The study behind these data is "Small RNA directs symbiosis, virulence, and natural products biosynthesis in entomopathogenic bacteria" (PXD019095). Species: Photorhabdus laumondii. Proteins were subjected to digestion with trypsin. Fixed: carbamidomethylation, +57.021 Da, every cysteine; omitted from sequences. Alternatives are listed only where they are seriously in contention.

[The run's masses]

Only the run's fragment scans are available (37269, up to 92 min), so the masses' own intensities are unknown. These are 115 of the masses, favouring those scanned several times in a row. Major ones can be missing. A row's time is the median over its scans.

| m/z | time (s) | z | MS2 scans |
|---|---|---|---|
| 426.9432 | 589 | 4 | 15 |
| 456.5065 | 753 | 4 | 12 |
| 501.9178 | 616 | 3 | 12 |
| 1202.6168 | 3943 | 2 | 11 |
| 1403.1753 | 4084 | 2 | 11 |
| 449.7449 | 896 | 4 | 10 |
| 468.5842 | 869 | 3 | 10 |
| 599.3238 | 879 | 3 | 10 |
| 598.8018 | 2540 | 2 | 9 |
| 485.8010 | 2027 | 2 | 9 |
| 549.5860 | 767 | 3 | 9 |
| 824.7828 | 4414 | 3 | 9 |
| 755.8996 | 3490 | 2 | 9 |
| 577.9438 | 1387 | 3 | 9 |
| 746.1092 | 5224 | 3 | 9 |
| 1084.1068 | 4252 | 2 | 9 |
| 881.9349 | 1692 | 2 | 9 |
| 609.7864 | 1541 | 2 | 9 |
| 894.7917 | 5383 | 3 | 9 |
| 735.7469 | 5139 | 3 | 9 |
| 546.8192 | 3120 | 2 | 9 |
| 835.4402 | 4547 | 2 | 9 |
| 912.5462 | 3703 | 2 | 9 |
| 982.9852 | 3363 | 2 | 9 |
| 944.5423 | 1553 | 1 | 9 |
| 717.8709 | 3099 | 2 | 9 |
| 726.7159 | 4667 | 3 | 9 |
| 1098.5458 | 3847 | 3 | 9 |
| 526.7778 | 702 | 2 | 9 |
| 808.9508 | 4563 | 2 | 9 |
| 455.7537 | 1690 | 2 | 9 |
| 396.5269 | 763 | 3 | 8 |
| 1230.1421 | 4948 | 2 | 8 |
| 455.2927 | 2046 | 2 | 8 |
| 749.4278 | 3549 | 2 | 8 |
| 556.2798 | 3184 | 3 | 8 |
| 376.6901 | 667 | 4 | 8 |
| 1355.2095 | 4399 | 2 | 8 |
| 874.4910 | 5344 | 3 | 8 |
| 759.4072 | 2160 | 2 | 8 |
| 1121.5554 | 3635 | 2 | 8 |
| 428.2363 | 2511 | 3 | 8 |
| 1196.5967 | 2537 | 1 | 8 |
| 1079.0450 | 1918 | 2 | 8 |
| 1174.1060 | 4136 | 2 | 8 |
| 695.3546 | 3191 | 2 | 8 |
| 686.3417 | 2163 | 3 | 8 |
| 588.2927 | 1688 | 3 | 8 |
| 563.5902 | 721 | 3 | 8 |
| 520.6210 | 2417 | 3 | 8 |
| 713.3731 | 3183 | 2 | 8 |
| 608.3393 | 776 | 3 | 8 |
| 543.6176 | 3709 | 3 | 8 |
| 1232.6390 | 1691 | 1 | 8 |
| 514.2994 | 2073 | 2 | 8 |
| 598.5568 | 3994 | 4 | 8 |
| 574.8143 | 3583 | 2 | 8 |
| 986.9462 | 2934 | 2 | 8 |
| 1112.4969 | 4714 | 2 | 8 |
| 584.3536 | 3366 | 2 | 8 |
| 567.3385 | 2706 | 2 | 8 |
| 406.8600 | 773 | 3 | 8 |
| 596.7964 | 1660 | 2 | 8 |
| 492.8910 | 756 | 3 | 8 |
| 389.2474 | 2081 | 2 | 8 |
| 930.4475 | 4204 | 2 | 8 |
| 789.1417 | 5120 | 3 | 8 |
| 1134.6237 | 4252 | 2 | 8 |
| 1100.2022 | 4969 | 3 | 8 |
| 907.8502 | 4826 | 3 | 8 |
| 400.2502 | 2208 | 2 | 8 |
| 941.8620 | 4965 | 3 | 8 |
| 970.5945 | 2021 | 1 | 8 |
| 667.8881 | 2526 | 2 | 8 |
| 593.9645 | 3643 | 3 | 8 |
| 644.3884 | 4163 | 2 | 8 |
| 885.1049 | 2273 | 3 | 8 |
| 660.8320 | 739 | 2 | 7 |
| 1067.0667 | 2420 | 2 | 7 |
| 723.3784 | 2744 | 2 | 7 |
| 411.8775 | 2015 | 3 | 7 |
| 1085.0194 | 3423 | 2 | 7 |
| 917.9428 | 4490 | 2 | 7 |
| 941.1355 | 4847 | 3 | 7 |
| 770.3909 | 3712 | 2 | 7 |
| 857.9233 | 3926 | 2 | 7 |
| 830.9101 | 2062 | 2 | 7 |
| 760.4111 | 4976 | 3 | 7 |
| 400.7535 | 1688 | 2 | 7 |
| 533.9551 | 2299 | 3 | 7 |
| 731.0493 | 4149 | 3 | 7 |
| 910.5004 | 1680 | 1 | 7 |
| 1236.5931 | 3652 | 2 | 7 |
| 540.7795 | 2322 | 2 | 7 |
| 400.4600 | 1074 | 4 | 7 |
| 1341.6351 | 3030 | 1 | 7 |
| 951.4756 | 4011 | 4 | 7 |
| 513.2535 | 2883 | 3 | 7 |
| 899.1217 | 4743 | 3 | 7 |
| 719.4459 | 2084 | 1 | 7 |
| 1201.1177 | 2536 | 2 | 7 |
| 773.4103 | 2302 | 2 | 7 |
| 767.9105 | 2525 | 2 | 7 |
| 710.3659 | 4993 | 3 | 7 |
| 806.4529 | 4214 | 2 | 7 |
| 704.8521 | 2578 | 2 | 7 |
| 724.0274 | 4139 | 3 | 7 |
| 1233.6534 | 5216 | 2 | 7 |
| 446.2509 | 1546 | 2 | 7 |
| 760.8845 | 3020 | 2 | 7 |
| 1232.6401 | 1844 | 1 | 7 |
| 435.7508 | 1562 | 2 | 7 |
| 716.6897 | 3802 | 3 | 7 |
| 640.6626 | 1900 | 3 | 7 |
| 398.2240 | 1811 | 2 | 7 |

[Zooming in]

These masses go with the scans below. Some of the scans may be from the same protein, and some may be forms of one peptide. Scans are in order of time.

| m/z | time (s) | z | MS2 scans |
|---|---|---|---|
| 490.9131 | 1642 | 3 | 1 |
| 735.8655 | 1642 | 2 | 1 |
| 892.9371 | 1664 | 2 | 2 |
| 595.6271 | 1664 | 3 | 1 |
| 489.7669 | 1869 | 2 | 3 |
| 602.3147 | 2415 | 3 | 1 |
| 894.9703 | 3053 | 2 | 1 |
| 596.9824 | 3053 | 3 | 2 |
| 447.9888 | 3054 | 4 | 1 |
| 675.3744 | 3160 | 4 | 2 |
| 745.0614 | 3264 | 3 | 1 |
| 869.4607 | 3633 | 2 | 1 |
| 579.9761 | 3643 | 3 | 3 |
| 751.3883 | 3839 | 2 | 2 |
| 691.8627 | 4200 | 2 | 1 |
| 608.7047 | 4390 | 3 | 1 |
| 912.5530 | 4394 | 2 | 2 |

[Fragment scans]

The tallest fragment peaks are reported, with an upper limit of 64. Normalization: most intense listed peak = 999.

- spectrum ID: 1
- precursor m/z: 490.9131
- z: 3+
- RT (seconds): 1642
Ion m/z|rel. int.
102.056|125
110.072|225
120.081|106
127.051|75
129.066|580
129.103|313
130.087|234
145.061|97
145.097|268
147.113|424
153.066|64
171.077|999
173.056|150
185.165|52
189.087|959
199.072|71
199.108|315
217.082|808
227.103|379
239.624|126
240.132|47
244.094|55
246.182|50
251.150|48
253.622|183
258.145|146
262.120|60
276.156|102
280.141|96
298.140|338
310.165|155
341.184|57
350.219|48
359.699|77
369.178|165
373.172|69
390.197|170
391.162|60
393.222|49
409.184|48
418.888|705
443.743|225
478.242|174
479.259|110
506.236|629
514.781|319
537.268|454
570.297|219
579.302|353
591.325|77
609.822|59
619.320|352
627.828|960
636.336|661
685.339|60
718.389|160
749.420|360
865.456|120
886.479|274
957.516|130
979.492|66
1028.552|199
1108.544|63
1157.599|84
Rank 1: TDPEAAHIVFNEK (0.99)
From: Ribonucleoside hydrolase (rihB, A0A6L9JLJ7)
Peaks accounted for: {"102.056": "immonium E", "110.072": "immonium H", "120.081": "immonium F", "129.103": "y1-H2O+", "130.087": "y1-NH3+", "147.113": "y1+", "189.087": "a2+", "199.072": "b2-H2O+", "199.108": "PE-CO internal", "217.082": "b2+", "227.103": "PE internal", "244.094": "NE internal", "251.150": "HI internal", "258.145": "y2-H2O+", "262.120": "FN internal", "276.156": "y2+", "280.141": "AAH internal", "298.140": "PEA internal", "350.219": "HIV internal", "369.178": "PEAA internal", "373.172": "y3-NH3+", "390.197": "y3+", "391.162": "FNE internal", "393.222": "AAHI internal", "409.184": "EAAH internal", "418.888": "y11+++", "443.743": "y7++", "479.259": "y8++", "506.236": "PEAAH internal", "514.781": "y9++", "537.268": "y4+", "570.297": "y10-H2O++", "579.302": "y10++", "619.320": "PEAAHI internal", "627.828": "y11++", "636.336": "y5+", "685.339": "y12++", "749.420": "y6+", "886.479": "y7+", "957.516": "y8+", "1028.552": "y9+", "1157.599": "y10+"}

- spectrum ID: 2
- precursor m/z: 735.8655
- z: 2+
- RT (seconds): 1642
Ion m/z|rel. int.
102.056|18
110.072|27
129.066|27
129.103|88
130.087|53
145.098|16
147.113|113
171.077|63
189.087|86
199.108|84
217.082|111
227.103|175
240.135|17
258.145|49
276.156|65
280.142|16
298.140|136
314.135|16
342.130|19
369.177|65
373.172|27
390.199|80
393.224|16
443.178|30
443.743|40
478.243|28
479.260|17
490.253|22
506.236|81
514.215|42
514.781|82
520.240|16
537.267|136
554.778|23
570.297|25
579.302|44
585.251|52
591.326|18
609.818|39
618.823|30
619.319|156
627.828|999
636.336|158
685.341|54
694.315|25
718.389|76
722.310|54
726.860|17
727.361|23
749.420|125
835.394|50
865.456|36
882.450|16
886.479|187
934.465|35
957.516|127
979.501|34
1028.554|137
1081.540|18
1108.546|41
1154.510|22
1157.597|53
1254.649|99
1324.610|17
The same neutral mass as scan 1, in a different charge state and at about the same time. The peaks in common include that scan's y8+, y8++, y9+, y9++, y10+, y10++, y11++ and y12++.
Rank 1: TDPEAAHIVFNEK (0.99)
From: Ribonucleoside hydrolase (rihB, A0A6L9JLJ7)
Peaks accounted for: {"102.056": "immonium E", "110.072": "immonium H", "129.103": "y1-H2O+", "130.087": "y1-NH3+", "147.113": "y1+", "189.087": "a2+", "199.108": "PE-CO internal", "217.082": "b2+", "227.103": "PE internal", "258.145": "y2-H2O+", "276.156": "y2+", "280.142": "AAH internal", "298.140": "PEA internal", "314.135": "b3+", "342.130": "DPE internal", "369.177": "PEAA internal", "373.172": "y3-NH3+", "390.199": "y3+", "393.224": "AAHI internal", "443.178": "b4+", "443.743": "y7++", "479.260": "y8++", "506.236": "PEAAH internal", "514.215": "b5+", "514.781": "y9++", "520.240": "y4-NH3+", "537.267": "y4+", "570.297": "y10-H2O++", "579.302": "y10++", "585.251": "b6+", "618.823": "y11-H2O++", "619.319": "PEAAHI internal", "627.828": "y11++", "636.336": "y5+", "685.341": "y12++", "694.315": "a7+", "722.310": "b7+", "726.860": "prec-H2O++", "727.361": "prec-H2O++ iso1", "749.420": "y6+", "835.394": "b8+", "886.479": "y7+", "934.465": "b9+", "957.516": "y8+", "1028.554": "y9+", "1081.540": "b10+", "1157.597": "y10+", "1254.649": "y11+", "1324.610": "b12+"}

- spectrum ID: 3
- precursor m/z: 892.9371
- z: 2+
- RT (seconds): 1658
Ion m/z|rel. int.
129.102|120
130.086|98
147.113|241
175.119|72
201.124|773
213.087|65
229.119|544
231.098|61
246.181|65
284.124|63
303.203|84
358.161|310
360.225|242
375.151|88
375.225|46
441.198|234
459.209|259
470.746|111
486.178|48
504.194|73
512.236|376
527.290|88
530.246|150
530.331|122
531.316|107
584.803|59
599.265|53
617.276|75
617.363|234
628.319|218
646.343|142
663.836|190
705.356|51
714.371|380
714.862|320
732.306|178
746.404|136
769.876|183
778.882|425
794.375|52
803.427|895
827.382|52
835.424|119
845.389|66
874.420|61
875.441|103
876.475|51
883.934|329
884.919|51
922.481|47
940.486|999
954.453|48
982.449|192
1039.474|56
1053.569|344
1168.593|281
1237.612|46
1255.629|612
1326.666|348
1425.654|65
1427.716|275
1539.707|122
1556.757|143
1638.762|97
Rank 1: DIETASDIHGESGLGGVK (0.99)
From: Ribonucleoside hydrolase (rihB, A0A6L9JLJ7)
Peaks accounted for: {"129.102": "y1-H2O+", "130.086": "y1-NH3+", "147.113": "y1+", "201.124": "a2+", "213.087": "ET-H2O internal", "229.119": "b2+", "231.098": "ET internal", "246.181": "y2+", "303.203": "y3+", "358.161": "b3+", "360.225": "y4+", "375.151": "TASD internal", "441.198": "b4-H2O+", "459.209": "b4+", "470.746": "y10++", "512.236": "b5-H2O+", "527.290": "y11++", "530.246": "b5+", "530.331": "y6+", "584.803": "y12++", "599.265": "b6-H2O+", "617.276": "b6+", "617.363": "y7+", "628.319": "y13++", "663.836": "y14++", "705.356": "y15-H2O++", "732.306": "b7+", "746.404": "y8+", "769.876": "y16-H2O++", "778.882": "y16++", "803.427": "y9+", "827.382": "b8-H2O+", "835.424": "y17++", "845.389": "b8+", "883.934": "prec-H2O++", "922.481": "y10-H2O+", "940.486": "y10+", "954.453": "a9+", "982.449": "b9+", "1039.474": "b10+", "1053.569": "y11+", "1168.593": "y12+", "1237.612": "y13-H2O+", "1255.629": "y13+", "1326.666": "y14+", "1425.654": "b14+", "1427.716": "y15+", "1539.707": "b16+", "1556.757": "y16+", "1638.762": "b17+"}

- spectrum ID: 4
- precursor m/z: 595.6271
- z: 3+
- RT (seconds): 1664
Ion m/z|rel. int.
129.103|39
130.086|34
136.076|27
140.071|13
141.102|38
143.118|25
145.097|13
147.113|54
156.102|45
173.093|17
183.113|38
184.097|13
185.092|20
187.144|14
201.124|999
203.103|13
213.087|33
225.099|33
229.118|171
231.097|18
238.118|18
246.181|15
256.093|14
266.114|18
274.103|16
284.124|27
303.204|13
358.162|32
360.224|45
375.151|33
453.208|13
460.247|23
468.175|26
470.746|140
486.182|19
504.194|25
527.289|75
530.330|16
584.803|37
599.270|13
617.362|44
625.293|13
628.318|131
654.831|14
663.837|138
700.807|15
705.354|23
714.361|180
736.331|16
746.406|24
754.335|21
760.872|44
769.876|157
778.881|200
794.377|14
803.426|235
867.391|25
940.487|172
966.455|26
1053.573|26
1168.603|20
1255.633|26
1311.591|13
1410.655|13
The same neutral mass as scan 3, in a different charge state and at about the same time. The peaks in common include that scan's y11+, y11++, y12+, y12++, y13+, y13++, y14++ and y16++.
Rank 1: DIETASDIHGESGLGGVK (0.99)
From: Ribonucleoside hydrolase (rihB, A0A6L9JLJ7)
Peaks accounted for: {"129.103": "y1-H2O+", "130.086": "y1-NH3+", "145.097": "TA-CO internal", "147.113": "y1+", "173.093": "TA internal", "201.124": "a2+", "203.103": "ET-CO internal", "213.087": "ET-H2O internal", "229.118": "b2+", "231.097": "ET internal", "246.181": "y2+", "256.093": "ASD-H2O internal", "274.103": "ASD internal", "303.204": "y3+", "358.162": "b3+", "360.224": "y4+", "375.151": "TASD internal", "453.208": "SDIH internal", "470.746": "y10++", "527.289": "y11++", "530.330": "y6+", "584.803": "y12++", "599.270": "b6-H2O+", "617.362": "y7+", "628.318": "y13++", "654.831": "y14-H2O++", "663.837": "y14++", "705.354": "y15-H2O++", "714.361": "y15++", "746.406": "y8+", "769.876": "y16-H2O++", "778.881": "y16++", "803.426": "y9+", "940.487": "y10+", "1053.573": "y11+", "1168.603": "y12+", "1255.633": "y13+"}

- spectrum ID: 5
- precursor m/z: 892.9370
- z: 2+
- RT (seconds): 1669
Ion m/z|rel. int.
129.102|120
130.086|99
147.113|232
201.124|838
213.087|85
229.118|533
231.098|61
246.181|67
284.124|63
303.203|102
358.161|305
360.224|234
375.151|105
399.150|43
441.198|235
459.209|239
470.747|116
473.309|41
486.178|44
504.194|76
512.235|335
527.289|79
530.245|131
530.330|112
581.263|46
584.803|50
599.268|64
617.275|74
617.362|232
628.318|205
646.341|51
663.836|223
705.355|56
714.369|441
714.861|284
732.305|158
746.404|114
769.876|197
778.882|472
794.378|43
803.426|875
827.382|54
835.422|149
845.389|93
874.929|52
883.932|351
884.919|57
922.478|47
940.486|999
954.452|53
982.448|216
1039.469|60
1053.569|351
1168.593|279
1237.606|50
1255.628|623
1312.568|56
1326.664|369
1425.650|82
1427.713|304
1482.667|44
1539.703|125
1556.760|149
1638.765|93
Same neutral mass as scan 4, at another charge and at about the same time. Shared peaks include that scan's y11+, y11++, y12+, y12++, y13+, y13++, y14++ and y16++.
Rank 1: DIETASDIHGESGLGGVK (0.99)
From: Ribonucleoside hydrolase (rihB, A0A6L9JLJ7)
Peaks accounted for: {"129.102": "y1-H2O+", "130.086": "y1-NH3+", "147.113": "y1+", "201.124": "a2+", "213.087": "ET-H2O internal", "229.118": "b2+", "231.098": "ET internal", "246.181": "y2+", "303.203": "y3+", "358.161": "b3+", "360.224": "y4+", "375.151": "TASD internal", "441.198": "b4-H2O+", "459.209": "b4+", "470.747": "y10++", "473.309": "y5+", "512.235": "b5-H2O+", "527.289": "y11++", "530.245": "b5+", "530.330": "y6+", "584.803": "y12++", "599.268": "b6-H2O+", "617.275": "b6+", "617.362": "y7+", "628.318": "y13++", "663.836": "y14++", "705.355": "y15-H2O++", "732.305": "b7+", "746.404": "y8+", "769.876": "y16-H2O++", "778.882": "y16++", "803.426": "y9+", "827.382": "b8-H2O+", "835.422": "y17++", "845.389": "b8+", "883.932": "prec-H2O++", "922.478": "y10-H2O+", "940.486": "y10+", "954.452": "a9+", "982.448": "b9+", "1039.469": "b10+", "1053.569": "y11+", "1168.593": "y12+", "1255.628": "y13+", "1312.568": "b13+", "1326.664": "y14+", "1425.650": "b14+", "1427.713": "y15+", "1482.667": "b15+", "1539.703": "b16+", "1556.760": "y16+", "1638.765": "b17+"}

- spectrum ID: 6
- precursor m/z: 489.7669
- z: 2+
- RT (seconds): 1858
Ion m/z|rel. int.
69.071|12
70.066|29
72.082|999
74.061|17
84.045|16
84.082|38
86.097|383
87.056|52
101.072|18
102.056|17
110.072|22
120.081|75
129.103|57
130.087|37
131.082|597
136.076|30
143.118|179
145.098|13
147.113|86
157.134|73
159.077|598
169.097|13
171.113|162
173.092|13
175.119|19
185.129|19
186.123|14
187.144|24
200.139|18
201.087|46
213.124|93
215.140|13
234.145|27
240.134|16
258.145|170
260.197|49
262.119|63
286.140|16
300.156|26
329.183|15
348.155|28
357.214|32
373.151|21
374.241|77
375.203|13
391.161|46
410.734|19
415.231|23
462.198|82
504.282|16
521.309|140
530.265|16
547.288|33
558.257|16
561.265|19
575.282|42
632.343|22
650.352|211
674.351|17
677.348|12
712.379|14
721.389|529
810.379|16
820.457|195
Rank 1: SAVAEFNIK (0.99)
From: Ribonucleoside hydrolase (rihB, A0A6L9JLJ7)
Peaks accounted for: {"72.082": "immonium V", "84.045": "immonium E-H2O", "84.082": "immonium K-NH3", "86.097": "immonium L/I", "87.056": "immonium N", "102.056": "immonium E", "120.081": "immonium F", "129.103": "y1-H2O+", "130.087": "y1-NH3+", "131.082": "a2+", "143.118": "AV-CO internal", "147.113": "y1+", "159.077": "b2+", "171.113": "AV internal", "173.092": "AE-CO internal", "201.087": "AE internal", "240.134": "b3-H2O+", "258.145": "b3+", "260.197": "y2+", "262.119": "FN internal", "300.156": "VAE internal", "329.183": "b4+", "348.155": "AEF internal", "357.214": "y3-NH3+", "373.151": "EFN-H2O internal", "374.241": "y3+", "375.203": "FNI internal", "391.161": "EFN internal", "410.734": "y7++", "462.198": "AEFN internal", "504.282": "y4-NH3+", "521.309": "y4+", "632.343": "y5-H2O+", "650.352": "y5+", "721.389": "y6+", "820.457": "y7+"}

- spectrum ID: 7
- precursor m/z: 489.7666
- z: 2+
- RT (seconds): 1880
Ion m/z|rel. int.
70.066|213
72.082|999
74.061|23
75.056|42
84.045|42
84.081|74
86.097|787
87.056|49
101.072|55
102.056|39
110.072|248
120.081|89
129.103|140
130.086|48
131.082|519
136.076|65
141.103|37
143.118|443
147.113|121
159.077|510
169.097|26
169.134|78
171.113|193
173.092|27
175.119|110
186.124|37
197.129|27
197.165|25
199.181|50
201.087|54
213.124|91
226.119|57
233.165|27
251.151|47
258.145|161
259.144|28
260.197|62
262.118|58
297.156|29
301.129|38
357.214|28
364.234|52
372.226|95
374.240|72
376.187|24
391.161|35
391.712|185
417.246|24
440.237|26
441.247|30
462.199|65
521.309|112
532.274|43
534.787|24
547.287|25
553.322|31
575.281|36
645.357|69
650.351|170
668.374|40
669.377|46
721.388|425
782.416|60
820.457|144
The same precursor as scan 6 and at about the same time. Shared peaks include scan 6's b3+, y1+, y2+, y3+, y4+, y5+, y6+ and y7+.
Rank 1: SAVAEFNIK (0.99)
From: Ribonucleoside hydrolase (rihB, A0A6L9JLJ7)
Peaks accounted for: {"72.082": "immonium V", "84.045": "immonium E-H2O", "84.081": "immonium K-NH3", "86.097": "immonium L/I", "87.056": "immonium N", "102.056": "immonium E", "120.081": "immonium F", "129.103": "y1-H2O+", "130.086": "y1-NH3+", "131.082": "a2+", "143.118": "AV-CO internal", "147.113": "y1+", "159.077": "b2+", "171.113": "AV internal", "173.092": "AE-CO internal", "201.087": "AE internal", "258.145": "b3+", "259.144": "b3+ iso1", "260.197": "y2+", "262.118": "FN internal", "357.214": "y3-NH3+", "374.240": "y3+", "391.161": "EFN internal", "462.199": "AEFN internal", "521.309": "y4+", "650.351": "y5+", "721.388": "y6+", "820.457": "y7+"}

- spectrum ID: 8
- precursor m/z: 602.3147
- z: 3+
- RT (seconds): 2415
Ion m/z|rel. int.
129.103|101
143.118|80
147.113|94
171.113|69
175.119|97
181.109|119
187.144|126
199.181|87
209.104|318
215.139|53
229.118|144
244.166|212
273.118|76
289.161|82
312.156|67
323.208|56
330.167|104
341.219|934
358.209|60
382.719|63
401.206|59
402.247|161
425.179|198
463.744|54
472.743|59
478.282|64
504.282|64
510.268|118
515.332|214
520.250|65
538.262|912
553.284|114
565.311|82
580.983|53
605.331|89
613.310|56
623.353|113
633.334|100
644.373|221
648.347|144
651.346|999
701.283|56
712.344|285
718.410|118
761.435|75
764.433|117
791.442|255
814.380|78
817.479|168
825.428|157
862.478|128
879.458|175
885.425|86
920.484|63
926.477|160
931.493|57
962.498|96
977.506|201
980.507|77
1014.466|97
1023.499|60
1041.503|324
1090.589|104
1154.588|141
Rank 1: HATDLIIDTIM(+15.99)SHPPK (0.99)
From: Ribonucleoside hydrolase (rihB, A0A6L9JLJ7)
Peaks accounted for: {"129.103": "y1-H2O+", "147.113": "y1+", "171.113": "y3++", "181.109": "a2+", "187.144": "TI-CO internal", "209.104": "b2+", "215.139": "TI internal", "229.118": "DL internal", "244.166": "y2+", "312.156": "TDL-H2O internal", "323.208": "y3-H2O+", "330.167": "TDL internal", "341.219": "y3+", "382.719": "b7++", "401.206": "ATDL internal", "425.179": "b4+", "463.744": "y8++", "478.282": "y4+", "510.268": "a5+", "520.250": "b5-H2O+", "538.262": "b5+", "565.311": "y5+", "580.983": "prec-CH4SO+++", "623.353": "a6+", "633.334": "b6-H2O+", "648.347": "y6-CH4SO+", "651.346": "b6+", "712.344": "y6+", "761.435": "y7-CH4SO+", "764.433": "b7+", "825.428": "y7+", "862.478": "y8-CH4SO+", "879.458": "b8+", "926.477": "y8+", "962.498": "b9-H2O+", "977.506": "y9-CH4SO+", "980.507": "b9+", "1023.499": "y9-H2O+", "1041.503": "y9+", "1090.589": "y10-CH4SO+", "1154.588": "y10+"}

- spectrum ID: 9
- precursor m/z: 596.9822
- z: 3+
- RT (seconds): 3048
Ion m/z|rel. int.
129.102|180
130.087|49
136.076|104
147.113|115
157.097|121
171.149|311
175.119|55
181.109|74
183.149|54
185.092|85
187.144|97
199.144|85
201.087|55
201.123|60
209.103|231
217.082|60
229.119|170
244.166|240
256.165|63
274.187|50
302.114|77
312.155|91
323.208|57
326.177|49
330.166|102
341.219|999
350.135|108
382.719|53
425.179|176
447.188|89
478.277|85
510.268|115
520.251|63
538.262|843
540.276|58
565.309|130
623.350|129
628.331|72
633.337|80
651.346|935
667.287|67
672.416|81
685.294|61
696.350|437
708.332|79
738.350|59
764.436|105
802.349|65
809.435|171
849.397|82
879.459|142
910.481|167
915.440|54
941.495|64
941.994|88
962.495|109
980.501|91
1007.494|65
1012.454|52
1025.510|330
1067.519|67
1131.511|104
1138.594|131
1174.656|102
Relative to scan 8, the neutral mass is about 16.00 Da lighter. The peaks in common include scan 8's b7++, b8+, b9+, y1+, y2+, y3+, y4+ and y5+. Shifted by that mass: that scan's y6+ to 696.350, y7+ to 809.435, y8+ to 910.481, y9+ to 1025.510, y10+ to 1138.594.
Rank 1: HATDLIIDTIMSHPPK (0.99)
From: Ribonucleoside hydrolase (rihB, A0A6L9JLJ7)
Peaks accounted for: {"129.102": "y1-H2O+", "130.087": "y1-NH3+", "147.113": "y1+", "181.109": "a2+", "201.123": "DL-CO internal", "209.103": "b2+", "217.082": "TD internal", "229.119": "DL internal", "244.166": "y2+", "312.155": "TDL-H2O internal", "323.208": "y3-H2O+", "326.177": "b6++", "330.166": "TDL internal", "341.219": "y3+", "382.719": "b7++", "425.179": "b4+", "478.277": "y4+", "510.268": "a5+", "520.251": "b5-H2O+", "538.262": "b5+", "565.309": "y5+", "623.350": "a6+", "633.337": "b6-H2O+", "651.346": "b6+", "696.350": "y6+", "764.436": "b7+", "809.435": "y7+", "879.459": "b8+", "910.481": "y8+", "962.495": "b9-H2O+", "980.501": "b9+", "1007.494": "y9-H2O+", "1025.510": "y9+", "1138.594": "y10+"}

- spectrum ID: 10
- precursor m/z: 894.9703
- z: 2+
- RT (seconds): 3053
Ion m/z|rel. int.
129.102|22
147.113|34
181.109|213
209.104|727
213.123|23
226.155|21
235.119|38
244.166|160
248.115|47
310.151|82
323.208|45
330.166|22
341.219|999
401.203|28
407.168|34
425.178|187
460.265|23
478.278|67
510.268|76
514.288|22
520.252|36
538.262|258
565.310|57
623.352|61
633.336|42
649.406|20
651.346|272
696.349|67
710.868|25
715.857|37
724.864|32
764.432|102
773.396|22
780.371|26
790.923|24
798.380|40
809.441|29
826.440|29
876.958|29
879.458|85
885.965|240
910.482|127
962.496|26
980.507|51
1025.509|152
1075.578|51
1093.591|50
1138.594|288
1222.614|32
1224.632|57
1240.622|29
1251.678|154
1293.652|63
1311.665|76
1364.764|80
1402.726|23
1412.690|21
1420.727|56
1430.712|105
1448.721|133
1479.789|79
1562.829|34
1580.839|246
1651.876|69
The same neutral mass as scan 9, at another charge and at about the same time. Shared peaks include that scan's y3+, y4+, y5+, y6+, y7+, y8+, y9+ and y10+.
Rank 1: HATDLIIDTIMSHPPK (0.99)
From: Ribonucleoside hydrolase (rihB, A0A6L9JLJ7)
Peaks accounted for: {"129.102": "y1-H2O+", "147.113": "y1+", "181.109": "a2+", "209.104": "b2+", "226.155": "y2-H2O+", "235.119": "HP internal", "244.166": "y2+", "310.151": "b3+", "323.208": "y3-H2O+", "330.166": "TDL internal", "341.219": "y3+", "401.203": "ATDL internal", "407.168": "b4-H2O+", "425.178": "b4+", "460.265": "y4-H2O+", "478.278": "y4+", "510.268": "a5+", "520.252": "b5-H2O+", "538.262": "b5+", "565.310": "y5+", "623.352": "a6+", "633.336": "b6-H2O+", "651.346": "b6+", "696.349": "y6+", "715.857": "b13-H2O++", "724.864": "b13++", "764.432": "b7+", "773.396": "b14++", "790.923": "y14++", "809.441": "y7+", "826.440": "y15++", "879.458": "b8+", "885.965": "prec-H2O++", "910.482": "y8+", "962.496": "b9-H2O+", "980.507": "b9+", "1025.509": "y9+", "1075.578": "b10-H2O+", "1093.591": "b10+", "1138.594": "y10+", "1224.632": "b11+", "1251.678": "y11+", "1293.652": "b12-H2O+", "1311.665": "b12+", "1364.764": "y12+", "1420.727": "a13+", "1430.712": "b13-H2O+", "1448.721": "b13+", "1479.789": "y13+", "1562.829": "y14-H2O+", "1580.839": "y14+", "1651.876": "y15+"}

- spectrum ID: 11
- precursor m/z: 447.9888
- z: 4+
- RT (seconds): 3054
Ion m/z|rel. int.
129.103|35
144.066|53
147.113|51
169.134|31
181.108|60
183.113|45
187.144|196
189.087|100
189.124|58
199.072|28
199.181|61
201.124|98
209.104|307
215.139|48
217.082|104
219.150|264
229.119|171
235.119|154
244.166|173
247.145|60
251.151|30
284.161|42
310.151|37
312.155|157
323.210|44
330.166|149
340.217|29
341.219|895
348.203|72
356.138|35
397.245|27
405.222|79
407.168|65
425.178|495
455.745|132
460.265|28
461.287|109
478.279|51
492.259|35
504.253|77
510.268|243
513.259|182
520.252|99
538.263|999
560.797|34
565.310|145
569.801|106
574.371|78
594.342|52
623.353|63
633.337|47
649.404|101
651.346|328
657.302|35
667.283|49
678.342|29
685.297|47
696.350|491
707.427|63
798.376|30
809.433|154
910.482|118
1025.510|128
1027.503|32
Same neutral mass as scan 10, at another charge and at about the same time. Recurring here: scan 10's y2+, y3+, y4+, y5+, y6+, y7+, y8+ and y9+.
Rank 1: HATDLIIDTIMSHPPK (0.99)
From: Ribonucleoside hydrolase (rihB, A0A6L9JLJ7)
Peaks accounted for: {"129.103": "y1-H2O+", "147.113": "y1+", "181.108": "a2+", "187.144": "TI-CO internal", "189.087": "TD-CO internal", "199.072": "TD-H2O internal", "201.124": "DL-CO internal", "209.104": "b2+", "215.139": "TI internal", "217.082": "TD internal", "229.119": "DL internal", "235.119": "HP internal", "244.166": "y2+", "310.151": "b3+", "312.155": "TDL-H2O internal", "323.210": "y3-H2O+", "330.166": "TDL internal", "341.219": "y3+", "356.138": "MSH internal", "405.222": "y7++", "407.168": "b4-H2O+", "425.178": "b4+", "455.745": "y8++", "460.265": "y4-H2O+", "478.279": "y4+", "504.253": "y9-H2O++", "510.268": "a5+", "513.259": "y9++", "520.252": "b5-H2O+", "538.263": "b5+", "560.797": "y10-H2O++", "565.310": "y5+", "569.801": "y10++", "623.353": "a6+", "633.337": "b6-H2O+", "651.346": "b6+", "678.342": "y6-H2O+", "696.350": "y6+", "809.433": "y7+", "910.482": "y8+", "1025.510": "y9+"}

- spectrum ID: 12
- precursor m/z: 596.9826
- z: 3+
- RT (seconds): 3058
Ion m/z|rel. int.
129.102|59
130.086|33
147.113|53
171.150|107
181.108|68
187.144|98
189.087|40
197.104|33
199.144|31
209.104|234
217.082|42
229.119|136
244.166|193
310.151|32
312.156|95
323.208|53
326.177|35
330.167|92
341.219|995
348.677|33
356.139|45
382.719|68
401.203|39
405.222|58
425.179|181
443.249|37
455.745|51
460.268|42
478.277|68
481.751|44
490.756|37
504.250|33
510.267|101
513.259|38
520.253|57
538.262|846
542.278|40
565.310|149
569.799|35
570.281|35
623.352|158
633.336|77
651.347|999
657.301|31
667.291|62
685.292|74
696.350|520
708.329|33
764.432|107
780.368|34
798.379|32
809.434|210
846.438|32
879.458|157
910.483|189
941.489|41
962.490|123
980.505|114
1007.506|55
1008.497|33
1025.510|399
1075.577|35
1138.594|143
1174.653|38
Same neutral mass as scan 10, in a different charge state and at about the same time. The peaks in common include that scan's y3+, y4+, y5+, y6+, y7+, y8+, y9+ and y10+.
Rank 1: HATDLIIDTIMSHPPK (0.99)
From: Ribonucleoside hydrolase (rihB, A0A6L9JLJ7)
Peaks accounted for: {"129.102": "y1-H2O+", "130.086": "y1-NH3+", "147.113": "y1+", "181.108": "a2+", "189.087": "TD-CO internal", "209.104": "b2+", "217.082": "TD internal", "229.119": "DL internal", "244.166": "y2+", "310.151": "b3+", "312.156": "TDL-H2O internal", "323.208": "y3-H2O+", "326.177": "b6++", "330.167": "TDL internal", "341.219": "y3+", "348.677": "y6++", "356.139": "MSH internal", "382.719": "b7++", "401.203": "ATDL internal", "405.222": "y7++", "425.179": "b4+", "443.249": "TDLI internal", "455.745": "y8++", "460.268": "y4-H2O+", "478.277": "y4+", "481.751": "b9-H2O++", "490.756": "b9++", "504.250": "y9-H2O++", "510.267": "a5+", "513.259": "y9++", "520.253": "b5-H2O+", "538.262": "b5+", "565.310": "y5+", "569.799": "y10++", "623.352": "a6+", "633.336": "b6-H2O+", "651.347": "b6+", "696.350": "y6+", "764.432": "b7+", "809.434": "y7+", "879.458": "b8+", "910.483": "y8+", "962.490": "b9-H2O+", "980.505": "b9+", "1007.506": "y9-H2O+", "1008.497": "y9-H2O+ iso1", "1025.510": "y9+", "1075.577": "b10-H2O+", "1138.594": "y10+"}

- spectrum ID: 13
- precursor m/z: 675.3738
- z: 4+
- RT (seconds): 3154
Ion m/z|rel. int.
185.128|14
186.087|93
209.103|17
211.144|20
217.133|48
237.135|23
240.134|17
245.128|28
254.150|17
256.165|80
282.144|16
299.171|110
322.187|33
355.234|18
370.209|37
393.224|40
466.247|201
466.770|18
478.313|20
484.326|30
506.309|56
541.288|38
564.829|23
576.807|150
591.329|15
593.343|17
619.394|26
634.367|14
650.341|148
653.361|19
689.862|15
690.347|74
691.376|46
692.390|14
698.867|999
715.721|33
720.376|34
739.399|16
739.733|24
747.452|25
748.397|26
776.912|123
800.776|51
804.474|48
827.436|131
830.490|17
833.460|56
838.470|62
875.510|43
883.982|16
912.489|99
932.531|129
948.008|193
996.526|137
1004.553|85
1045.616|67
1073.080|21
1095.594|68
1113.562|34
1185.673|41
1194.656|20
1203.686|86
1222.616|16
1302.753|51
Rank 1: NALAIAHIAGITGVPFASGCHRPLVR (0.99)
From: Ribonucleoside hydrolase (rihB, A0A6L9JLJ7)
Peaks accounted for: {"185.128": "AL internal", "186.087": "b2+", "209.103": "AH internal", "211.144": "PL internal", "217.133": "PF-CO internal", "245.128": "PF internal", "254.150": "GVP internal", "282.144": "b3-NH3+", "299.171": "b3+", "322.187": "IAH internal", "370.209": "b4+", "393.224": "AIAH internal", "466.247": "y12+++", "466.770": "b10++", "484.326": "y4+", "541.288": "y9++", "564.829": "b12-H2O++", "576.807": "y10++", "593.343": "b13-H2O++", "650.341": "y11++", "689.862": "y12-H2O++", "690.347": "y12-NH3++", "698.867": "y12++", "715.721": "y20+++", "739.399": "y21+++", "739.733": "y21+++ iso1", "748.397": "y13++", "776.912": "y14++", "800.776": "y23+++", "804.474": "b8+", "827.436": "y15++", "838.470": "y24+++", "875.510": "b9+", "883.982": "y16++", "912.489": "y17++", "932.531": "b10+", "948.008": "y18++", "1004.553": "y19++", "1045.616": "b11+", "1073.080": "y20++", "1185.673": "b13-H2O+", "1203.686": "b13+", "1302.753": "b14+"}
Further peaks fit a co-eluting peptide: GVVVYLETTIEK (2+, m/z 675.88): b3+ 256.165, b4+ 355.234, y5+ 591.329, y6+ 720.376, y7+ 833.460, y8+ 996.526, y9+ 1095.594, y10+ 1194.656

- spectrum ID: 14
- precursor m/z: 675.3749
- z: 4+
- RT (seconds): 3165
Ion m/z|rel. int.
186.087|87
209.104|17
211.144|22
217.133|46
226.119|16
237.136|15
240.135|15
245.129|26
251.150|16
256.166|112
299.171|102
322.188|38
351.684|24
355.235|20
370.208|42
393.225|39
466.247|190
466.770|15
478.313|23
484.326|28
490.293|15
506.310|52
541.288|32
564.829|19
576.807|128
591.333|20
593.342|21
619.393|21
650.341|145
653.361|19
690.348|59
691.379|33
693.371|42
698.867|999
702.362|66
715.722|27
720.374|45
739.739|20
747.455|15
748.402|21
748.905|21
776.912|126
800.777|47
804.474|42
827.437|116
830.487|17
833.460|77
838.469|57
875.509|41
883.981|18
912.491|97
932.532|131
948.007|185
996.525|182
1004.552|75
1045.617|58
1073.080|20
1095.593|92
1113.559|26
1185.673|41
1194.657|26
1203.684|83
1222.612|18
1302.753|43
Same precursor as scan 13 and at about the same time. Recurring here: scan 13's y16++, y17++, y18++, y19++, y20++, y20+++, y23+++ and y24+++.
Rank 1: NALAIAHIAGITGVPFASGCHRPLVR (0.99)
From: Ribonucleoside hydrolase (rihB, A0A6L9JLJ7)
Peaks accounted for: {"186.087": "b2+", "209.104": "AH internal", "211.144": "PL internal", "217.133": "PF-CO internal", "245.129": "PF internal", "251.150": "HI internal", "299.171": "b3+", "322.188": "IAH internal", "370.208": "b4+", "393.225": "AIAH internal", "466.247": "y12+++", "466.770": "b10++", "484.326": "y4+", "541.288": "y9++", "564.829": "b12-H2O++", "576.807": "y10++", "593.342": "b13-H2O++", "650.341": "y11++", "690.348": "y12-NH3++", "698.867": "y12++", "715.722": "y20+++", "748.402": "y13++", "748.905": "y13++ iso1", "776.912": "y14++", "800.777": "y23+++", "804.474": "b8+", "827.437": "y15++", "838.469": "y24+++", "875.509": "b9+", "883.981": "y16++", "912.491": "y17++", "932.532": "b10+", "948.007": "y18++", "1004.552": "y19++", "1045.617": "b11+", "1073.080": "y20++", "1185.673": "b13-H2O+", "1203.684": "b13+", "1302.753": "b14+"}
Further peaks fit a co-eluting peptide: GVVVYLETTIEK (2+, m/z 675.88): b3+ 256.166, b4+ 355.235, y4+ 490.293, y5+ 591.333, y6+ 720.374, y7+ 833.460, y8+ 996.525, y9+ 1095.593, y10+ 1194.657

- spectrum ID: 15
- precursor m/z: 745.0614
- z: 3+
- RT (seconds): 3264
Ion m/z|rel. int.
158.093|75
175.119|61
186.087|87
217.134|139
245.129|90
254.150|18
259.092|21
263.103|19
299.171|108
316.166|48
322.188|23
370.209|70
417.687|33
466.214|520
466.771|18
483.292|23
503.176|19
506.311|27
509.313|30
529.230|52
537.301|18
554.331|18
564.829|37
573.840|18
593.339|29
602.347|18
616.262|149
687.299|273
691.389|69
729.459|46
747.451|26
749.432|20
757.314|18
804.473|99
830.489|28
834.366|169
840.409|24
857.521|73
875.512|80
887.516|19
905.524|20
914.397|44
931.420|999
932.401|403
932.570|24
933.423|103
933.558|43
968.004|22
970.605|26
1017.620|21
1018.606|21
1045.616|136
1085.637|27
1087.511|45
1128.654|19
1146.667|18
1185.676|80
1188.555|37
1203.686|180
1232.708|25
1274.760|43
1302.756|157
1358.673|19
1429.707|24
Relative to scan 13, this peptide measures about 465.30 Da lighter. Shared peaks include scan 13's b3+, b4+, b8+, b9+, b10++, b11+, b13+ and b14+. Shifted by that mass, divided by the ion's charge: that scan's y11++ to 417.687 (y7++ here), y12++ to 466.214 (y8++ here).
Rank 1: NALAIAHIAGITGVPFASGCHR (0.99)
From: Ribonucleoside hydrolase (rihB, A0A6L9JLJ7)
Peaks accounted for: {"158.093": "a2+", "175.119": "y1+", "186.087": "b2+", "217.134": "PF-CO internal", "245.129": "PF internal", "254.150": "GVP internal", "299.171": "b3+", "316.166": "PFA internal", "322.188": "IAH internal", "370.209": "b4+", "417.687": "y7++", "466.214": "y8++", "466.771": "b10++", "483.292": "b5+", "529.230": "y4+", "537.301": "b6-NH3+", "554.331": "b6+", "564.829": "b12-H2O++", "573.840": "b12++", "593.339": "b13-H2O++", "602.347": "b13++", "616.262": "y5+", "687.299": "y6+", "691.389": "b7+", "804.473": "b8+", "834.366": "y7+", "875.512": "b9+", "914.397": "y8-NH3+", "931.420": "y8+", "968.004": "y19++", "1017.620": "a11+", "1018.606": "a11+ iso1", "1045.616": "b11+", "1087.511": "y10+", "1128.654": "b12-H2O+", "1146.667": "b12+", "1185.676": "b13-H2O+", "1188.555": "y11+", "1203.686": "b13+", "1274.760": "a14+", "1302.756": "b14+", "1358.673": "y13+", "1429.707": "y14+"}

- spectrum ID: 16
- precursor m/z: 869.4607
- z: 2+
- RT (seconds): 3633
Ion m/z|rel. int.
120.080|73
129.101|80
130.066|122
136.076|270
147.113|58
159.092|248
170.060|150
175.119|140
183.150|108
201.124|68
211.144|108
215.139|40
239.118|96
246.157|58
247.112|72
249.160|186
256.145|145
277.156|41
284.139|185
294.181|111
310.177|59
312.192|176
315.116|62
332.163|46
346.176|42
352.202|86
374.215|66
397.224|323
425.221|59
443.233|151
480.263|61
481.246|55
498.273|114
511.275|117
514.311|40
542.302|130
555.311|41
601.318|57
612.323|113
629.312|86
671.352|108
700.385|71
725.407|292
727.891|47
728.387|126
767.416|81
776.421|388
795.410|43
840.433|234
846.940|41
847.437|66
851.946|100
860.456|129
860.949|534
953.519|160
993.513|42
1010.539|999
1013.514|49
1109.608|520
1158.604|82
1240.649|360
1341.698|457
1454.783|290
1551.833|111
Rank 1: WPLTMVGLDLTHQAR (0.99)
From: Ribonucleoside hydrolase (rihB, A0A6L9JLJ7)
Peaks accounted for: {"159.092": "immonium W", "175.119": "y1+", "183.150": "PL-CO internal", "211.144": "PL internal", "215.139": "LT internal", "239.118": "TH internal", "246.157": "y2+", "256.145": "a2+", "284.139": "b2+", "294.181": "PLT-H2O internal", "312.192": "PLT internal", "332.163": "TMV internal", "346.176": "LTM internal", "352.202": "LTH internal", "374.215": "y3+", "397.224": "b3+", "443.233": "PLTM internal", "480.263": "b4-H2O+", "498.273": "b4+", "511.275": "y4+", "542.302": "PLTMV internal", "555.311": "y10++", "601.318": "a5+", "612.323": "y5+", "629.312": "b5+", "671.352": "y12++", "700.385": "a6+", "725.407": "y6+", "727.891": "y13++", "728.387": "b6+", "776.421": "y14++", "840.433": "y7+", "860.456": "prec-H2O++", "860.949": "prec-NH3++", "953.519": "y8+", "993.513": "y9-NH3+", "1010.539": "y9+", "1013.514": "b9+", "1109.608": "y10+", "1240.649": "y11+", "1341.698": "y12+", "1454.783": "y13+", "1551.833": "y14+"}

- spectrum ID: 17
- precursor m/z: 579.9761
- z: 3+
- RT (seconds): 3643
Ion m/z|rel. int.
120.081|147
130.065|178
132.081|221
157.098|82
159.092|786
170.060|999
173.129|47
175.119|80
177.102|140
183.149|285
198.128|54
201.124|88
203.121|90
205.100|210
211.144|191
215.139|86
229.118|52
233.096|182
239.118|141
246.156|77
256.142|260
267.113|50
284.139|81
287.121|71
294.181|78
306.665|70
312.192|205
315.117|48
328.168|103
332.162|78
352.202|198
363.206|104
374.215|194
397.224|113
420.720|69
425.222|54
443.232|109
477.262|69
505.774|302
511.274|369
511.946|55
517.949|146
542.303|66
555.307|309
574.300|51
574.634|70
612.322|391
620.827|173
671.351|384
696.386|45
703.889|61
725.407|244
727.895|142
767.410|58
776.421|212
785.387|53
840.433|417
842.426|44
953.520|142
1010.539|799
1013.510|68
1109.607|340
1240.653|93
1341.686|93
Same neutral mass as scan 16, at another charge and at about the same time. Recurring here: that scan's y9+, y10+, y10++, y11+, y12+, y12++, y13++ and y14++.
Rank 1: WPLTMVGLDLTHQAR (0.99)
From: Ribonucleoside hydrolase (rihB, A0A6L9JLJ7)
Peaks accounted for: {"157.098": "VG internal", "159.092": "immonium W", "175.119": "y1+", "183.149": "PL-CO internal", "201.124": "LD-CO internal", "205.100": "TM-CO internal", "211.144": "PL internal", "215.139": "LT internal", "229.118": "LD internal", "233.096": "TM internal", "239.118": "TH internal", "246.156": "y2+", "256.142": "y4++", "284.139": "b2+", "294.181": "PLT-H2O internal", "306.665": "y5++", "312.192": "PLT internal", "332.162": "TMV internal", "352.202": "LTH internal", "363.206": "y6++", "374.215": "y3+", "397.224": "b3+", "420.720": "y7++", "443.232": "PLTM internal", "477.262": "y8++", "505.774": "y9++", "511.274": "y4+", "517.949": "y14+++", "542.303": "PLTMV internal", "555.307": "y10++", "574.300": "prec-NH3+++", "574.634": "prec-NH3+++ iso1", "612.322": "y5+", "620.827": "y11++", "671.351": "y12++", "725.407": "y6+", "727.895": "y13++", "776.421": "y14++", "840.433": "y7+", "953.520": "y8+", "1010.539": "y9+", "1013.510": "b9+", "1109.607": "y10+", "1240.653": "y11+", "1341.686": "y12+"}

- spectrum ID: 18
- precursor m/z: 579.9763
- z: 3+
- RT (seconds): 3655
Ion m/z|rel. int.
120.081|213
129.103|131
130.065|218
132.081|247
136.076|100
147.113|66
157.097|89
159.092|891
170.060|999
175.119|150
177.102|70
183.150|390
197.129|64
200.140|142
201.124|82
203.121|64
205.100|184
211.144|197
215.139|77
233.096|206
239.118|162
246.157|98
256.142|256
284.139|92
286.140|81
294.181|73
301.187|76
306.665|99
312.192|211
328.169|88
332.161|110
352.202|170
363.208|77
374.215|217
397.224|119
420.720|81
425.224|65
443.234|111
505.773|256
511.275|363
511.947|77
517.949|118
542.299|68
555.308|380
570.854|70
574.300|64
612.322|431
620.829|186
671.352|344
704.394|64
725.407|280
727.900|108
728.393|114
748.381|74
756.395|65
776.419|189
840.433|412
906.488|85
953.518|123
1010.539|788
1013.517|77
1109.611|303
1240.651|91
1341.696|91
The same neutral mass as scan 16, at another charge and at about the same time. The peaks in common include that scan's y9+, y10+, y10++, y11+, y12+, y12++, y13++ and y14++.
Rank 1: WPLTMVGLDLTHQAR (0.99)
From: Ribonucleoside hydrolase (rihB, A0A6L9JLJ7)
Peaks accounted for: {"129.103": "VG-CO internal", "157.097": "VG internal", "159.092": "immonium W", "175.119": "y1+", "183.150": "PL-CO internal", "197.129": "LT-H2O internal", "205.100": "TM-CO internal", "211.144": "PL internal", "215.139": "LT internal", "233.096": "TM internal", "239.118": "TH internal", "246.157": "y2+", "256.142": "y4++", "284.139": "b2+", "286.140": "GLD internal", "294.181": "PLT-H2O internal", "306.665": "y5++", "312.192": "PLT internal", "332.161": "TMV internal", "352.202": "LTH internal", "363.208": "y6++", "374.215": "y3+", "397.224": "b3+", "420.720": "y7++", "443.234": "PLTM internal", "505.773": "y9++", "511.275": "y4+", "517.949": "y14+++", "542.299": "PLTMV internal", "555.308": "y10++", "574.300": "prec-NH3+++", "612.322": "y5+", "620.829": "y11++", "671.352": "y12++", "725.407": "y6+", "727.900": "y13++", "728.393": "y13++ iso1", "776.419": "y14++", "840.433": "y7+", "953.518": "y8+", "1010.539": "y9+", "1013.517": "b9+", "1109.611": "y10+", "1240.651": "y11+", "1341.696": "y12+"}

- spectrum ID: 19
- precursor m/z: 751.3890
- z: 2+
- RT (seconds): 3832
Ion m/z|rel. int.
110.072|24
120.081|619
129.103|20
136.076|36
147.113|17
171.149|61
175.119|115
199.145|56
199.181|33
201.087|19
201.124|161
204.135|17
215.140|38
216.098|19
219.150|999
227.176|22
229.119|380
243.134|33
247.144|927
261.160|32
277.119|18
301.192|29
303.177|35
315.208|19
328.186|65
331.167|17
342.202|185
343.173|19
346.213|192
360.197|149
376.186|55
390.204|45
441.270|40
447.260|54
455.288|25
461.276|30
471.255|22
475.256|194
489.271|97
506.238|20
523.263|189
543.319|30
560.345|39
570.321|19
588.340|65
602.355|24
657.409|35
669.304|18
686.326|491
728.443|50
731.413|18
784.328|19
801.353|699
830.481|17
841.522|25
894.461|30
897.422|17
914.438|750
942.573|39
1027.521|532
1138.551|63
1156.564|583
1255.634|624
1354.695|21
Rank 1: FVVELLDYYGQR (0.99)
From: Ribonucleoside hydrolase (rihB, A0A6L9JLJ7)
Peaks accounted for: {"120.081": "immonium F", "136.076": "immonium Y", "171.149": "VV-CO internal", "175.119": "y1+", "199.145": "VV internal", "199.181": "LL-CO internal", "201.124": "VE-CO internal", "215.140": "EL-CO internal", "219.150": "a2+", "227.176": "LL internal", "229.119": "VE internal", "243.134": "EL internal", "247.144": "b2+", "303.177": "y2+", "328.186": "VVE internal", "342.202": "VEL internal", "343.173": "y3-NH3+", "346.213": "b3+", "360.197": "y3+", "441.270": "VVEL internal", "447.260": "a4+", "455.288": "VELL internal", "475.256": "b4+", "506.238": "y4-NH3+", "523.263": "y4+", "560.345": "a5+", "588.340": "b5+", "669.304": "y5-NH3+", "686.326": "y5+", "784.328": "y6-NH3+", "801.353": "y6+", "914.438": "y7+", "1027.521": "y8+", "1138.551": "y9-H2O+", "1156.564": "y9+", "1255.634": "y10+", "1354.695": "y11+"}

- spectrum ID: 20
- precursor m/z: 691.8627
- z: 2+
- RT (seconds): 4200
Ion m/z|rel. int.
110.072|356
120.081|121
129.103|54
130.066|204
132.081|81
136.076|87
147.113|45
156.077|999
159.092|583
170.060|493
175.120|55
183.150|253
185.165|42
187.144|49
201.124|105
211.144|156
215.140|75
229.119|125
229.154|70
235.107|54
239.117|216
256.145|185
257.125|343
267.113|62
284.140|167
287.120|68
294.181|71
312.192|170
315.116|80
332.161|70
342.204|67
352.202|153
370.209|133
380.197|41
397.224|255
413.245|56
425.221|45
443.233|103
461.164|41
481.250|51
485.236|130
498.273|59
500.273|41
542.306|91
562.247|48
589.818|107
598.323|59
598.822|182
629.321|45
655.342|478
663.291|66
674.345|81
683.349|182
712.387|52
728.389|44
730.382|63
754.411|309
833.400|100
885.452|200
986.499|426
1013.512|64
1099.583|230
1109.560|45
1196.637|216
Relative to scan 17, this peptide measures about 355.20 Da lighter. The peaks in common include that scan's b2+, b3+ and b9+. Moved by the same mass: scan 17's y4+ to 156.077 (y1+ here), y5+ to 257.125 (y2+ here), y6+ to 370.209 (y3+ here), y7+ to 485.236 (y4+ here), y8+ to 598.323 (y5+ here).
Rank 1: WPLTMVGLDLTH (0.99)
From: Ribonucleoside hydrolase (rihB, A0A6L9JLJ7)
Peaks accounted for: {"110.072": "immonium H", "156.077": "y1+", "159.092": "immonium W", "183.150": "PL-CO internal", "187.144": "LT-CO internal", "201.124": "LD-CO internal", "211.144": "PL internal", "215.140": "LT internal", "229.119": "LD internal", "239.117": "y2-H2O+", "256.145": "a2+", "257.125": "y2+", "284.140": "b2+", "294.181": "PLT-H2O internal", "312.192": "PLT internal", "332.161": "TMV internal", "342.204": "LDL internal", "352.202": "y3-H2O+", "370.209": "y3+", "397.224": "b3+", "443.233": "y8++", "485.236": "y4+", "498.273": "b4+", "542.306": "PLTMV internal", "589.818": "y11-H2O++", "598.323": "y5+", "598.822": "y11++", "655.342": "y6+", "683.349": "prec-NH3++", "754.411": "y7+", "885.452": "y8+", "986.499": "y9+", "1013.512": "b9+", "1099.583": "y10+", "1196.637": "y11+"}

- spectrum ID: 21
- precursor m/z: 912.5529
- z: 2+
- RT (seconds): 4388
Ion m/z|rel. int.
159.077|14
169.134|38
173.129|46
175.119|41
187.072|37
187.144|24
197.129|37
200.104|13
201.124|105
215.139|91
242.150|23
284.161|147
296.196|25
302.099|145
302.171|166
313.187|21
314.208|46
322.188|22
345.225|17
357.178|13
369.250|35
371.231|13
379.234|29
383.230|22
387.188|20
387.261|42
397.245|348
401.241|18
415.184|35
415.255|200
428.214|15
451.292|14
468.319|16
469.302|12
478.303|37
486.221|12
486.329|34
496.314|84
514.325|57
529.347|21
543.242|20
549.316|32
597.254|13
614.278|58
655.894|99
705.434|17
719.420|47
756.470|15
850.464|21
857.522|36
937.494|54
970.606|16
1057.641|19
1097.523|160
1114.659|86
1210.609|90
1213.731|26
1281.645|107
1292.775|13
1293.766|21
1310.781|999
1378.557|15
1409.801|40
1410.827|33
Rank 1: TVTLVPVGSLTNIALAVR (0.99)
From: Ribonucleoside hydrolase (rihB, A0A6L9JLJ7)
Peaks accounted for: {"169.134": "VP-CO internal", "173.129": "a2+", "175.119": "y1+", "187.144": "TL-CO internal", "197.129": "VP internal", "201.124": "b2+", "215.139": "TL internal", "284.161": "b3-H2O+", "296.196": "VPV internal", "302.171": "b3+", "314.208": "VTL internal", "345.225": "y3+", "369.250": "IALA internal", "387.261": "a4+", "397.245": "b4-H2O+", "415.255": "b4+", "486.329": "a5+", "496.314": "b5-H2O+", "514.325": "b5+", "529.347": "y5+", "549.316": "y11-NH3++", "655.894": "y13++", "705.434": "y14++", "756.470": "y7+", "857.522": "y8+", "970.606": "y9+", "1057.641": "y10+", "1114.659": "y11+", "1213.731": "y12+", "1292.775": "y13-H2O+", "1293.766": "y13-NH3+", "1310.781": "y13+"}
Further peaks fit a co-eluting peptide: DADLQAICSMGINLFR (2+, m/z 912.44): b2+ 187.072, b3+ 302.099, y2+ 322.188, b4+ 415.184, b5+ 543.242, b6+ 614.278, y6+ 719.420, y7+ 850.464, y8+ 937.494, y9+ 1097.523, y10+ 1210.609, y11+ 1281.645

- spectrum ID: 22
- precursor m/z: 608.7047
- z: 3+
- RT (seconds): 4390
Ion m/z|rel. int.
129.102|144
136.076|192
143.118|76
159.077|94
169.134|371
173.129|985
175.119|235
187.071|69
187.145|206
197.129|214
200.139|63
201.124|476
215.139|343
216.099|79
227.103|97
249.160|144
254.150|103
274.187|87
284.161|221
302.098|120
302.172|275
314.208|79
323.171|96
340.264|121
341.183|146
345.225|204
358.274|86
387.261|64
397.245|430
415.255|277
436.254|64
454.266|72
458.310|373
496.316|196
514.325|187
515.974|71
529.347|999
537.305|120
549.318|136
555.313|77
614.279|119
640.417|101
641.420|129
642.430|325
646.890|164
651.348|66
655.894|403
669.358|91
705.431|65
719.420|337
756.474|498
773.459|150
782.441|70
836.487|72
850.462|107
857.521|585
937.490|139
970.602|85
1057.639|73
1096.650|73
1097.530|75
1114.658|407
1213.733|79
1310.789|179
The same neutral mass as scan 21, at another charge and at about the same time. The peaks in common include that scan's y8+, y9+, y10+, y11+, y12+, y13+, y13++ and y14++.
Rank 1: TVTLVPVGSLTNIALAVR (0.99)
From: Ribonucleoside hydrolase (rihB, A0A6L9JLJ7)
Peaks accounted for: {"169.134": "VP-CO internal", "173.129": "a2+", "175.119": "y1+", "187.145": "TL-CO internal", "197.129": "VP internal", "201.124": "b2+", "215.139": "TL internal", "216.099": "TN internal", "254.150": "PVG internal", "274.187": "y2+", "284.161": "b3-H2O+", "302.172": "b3+", "314.208": "VTL internal", "341.183": "PVGS internal", "345.225": "y3+", "387.261": "a4+", "397.245": "b4-H2O+", "415.255": "b4+", "454.266": "PVGSL internal", "458.310": "y4+", "496.316": "b5-H2O+", "514.325": "b5+", "529.347": "y5+", "549.318": "y11-NH3++", "555.313": "PVGSLT internal", "642.430": "y6+", "646.890": "y13-H2O++", "655.894": "y13++", "705.431": "y14++", "756.474": "y7+", "836.487": "b9-H2O+", "857.521": "y8+", "970.602": "y9+", "1057.639": "y10+", "1096.650": "y11-H2O+", "1114.658": "y11+", "1213.733": "y12+", "1310.789": "y13+"}

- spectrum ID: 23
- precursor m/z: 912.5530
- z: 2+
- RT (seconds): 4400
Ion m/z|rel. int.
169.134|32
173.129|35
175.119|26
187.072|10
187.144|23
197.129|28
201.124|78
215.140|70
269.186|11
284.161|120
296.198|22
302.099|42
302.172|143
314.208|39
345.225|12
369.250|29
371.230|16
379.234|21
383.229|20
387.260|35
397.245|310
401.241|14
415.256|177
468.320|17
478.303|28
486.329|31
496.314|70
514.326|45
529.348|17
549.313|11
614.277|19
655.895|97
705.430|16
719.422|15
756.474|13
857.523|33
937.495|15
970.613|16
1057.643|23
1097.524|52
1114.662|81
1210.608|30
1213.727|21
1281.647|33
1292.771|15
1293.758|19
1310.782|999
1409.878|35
The same precursor as scan 21 and at about the same time. Shared peaks include scan 21's y8+, y9+, y10+, y11+, y12+, y13+, y13++ and y14++.
Rank 1: TVTLVPVGSLTNIALAVR (0.99)
From: Ribonucleoside hydrolase (rihB, A0A6L9JLJ7)
Peaks accounted for: {"169.134": "VP-CO internal", "173.129": "a2+", "175.119": "y1+", "187.144": "TL-CO internal", "197.129": "VP internal", "201.124": "b2+", "215.140": "TL internal", "284.161": "b3-H2O+", "296.198": "VPV internal", "302.172": "b3+", "314.208": "VTL internal", "345.225": "y3+", "369.250": "IALA internal", "387.260": "a4+", "397.245": "b4-H2O+", "415.256": "b4+", "486.329": "a5+", "496.314": "b5-H2O+", "514.326": "b5+", "529.348": "y5+", "655.895": "y13++", "705.430": "y14++", "756.474": "y7+", "857.523": "y8+", "970.613": "y9+", "1057.643": "y10+", "1114.662": "y11+", "1213.727": "y12+", "1292.771": "y13-H2O+", "1293.758": "y13-NH3+", "1310.782": "y13+"}
Further peaks fit a co-eluting peptide: DADLQAICSMGINLFR (2+, m/z 912.44): b2+ 187.072, b3+ 302.099, y4+ 549.313, b6+ 614.277, y6+ 719.422, y8+ 937.495, y9+ 1097.524, y10+ 1210.608, y11+ 1281.647

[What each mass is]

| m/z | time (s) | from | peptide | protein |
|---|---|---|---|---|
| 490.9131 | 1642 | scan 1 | TDPEAAHIVFNEK | rihB |
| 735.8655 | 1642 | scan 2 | TDPEAAHIVFNEK | rihB |
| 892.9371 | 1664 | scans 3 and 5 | DIETASDIHGESGLGGVK | rihB |
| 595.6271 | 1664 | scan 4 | DIETASDIHGESGLGGVK | rihB |
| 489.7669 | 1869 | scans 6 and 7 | SAVAEFNIK | rihB |
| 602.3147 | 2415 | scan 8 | HATDLIIDTIM(+15.99)SHPPK | rihB |
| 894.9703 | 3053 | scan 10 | HATDLIIDTIMSHPPK | rihB |
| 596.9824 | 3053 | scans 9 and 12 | HATDLIIDTIMSHPPK | rihB |
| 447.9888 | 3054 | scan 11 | HATDLIIDTIMSHPPK | rihB |
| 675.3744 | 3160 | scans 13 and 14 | NALAIAHIAGITGVPFASGCHRPLVR | rihB |
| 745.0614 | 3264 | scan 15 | NALAIAHIAGITGVPFASGCHR | rihB |
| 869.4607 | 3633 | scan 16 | WPLTMVGLDLTHQAR | rihB |
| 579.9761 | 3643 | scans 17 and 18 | WPLTMVGLDLTHQAR | rihB |
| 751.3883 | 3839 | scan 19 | FVVELLDYYGQR | rihB |
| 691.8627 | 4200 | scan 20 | WPLTMVGLDLTH | rihB |
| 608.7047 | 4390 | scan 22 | TVTLVPVGSLTNIALAVR | rihB |
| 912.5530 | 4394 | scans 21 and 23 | TVTLVPVGSLTNIALAVR | rihB |

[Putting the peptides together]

- Scans 1, 2, 3, 4, 5, 6, 7, 8, 9, 10, 11, 12, 13, 14, 15, 16, 17, 18, 19, 20, 21, 22 and 23: 10 peptides of Ribonucleoside hydrolase (rihB, A0A6L9JLJ7). These scans cover residues 49-92, 104-137, 162-198 and 217-228 of its 316 residues.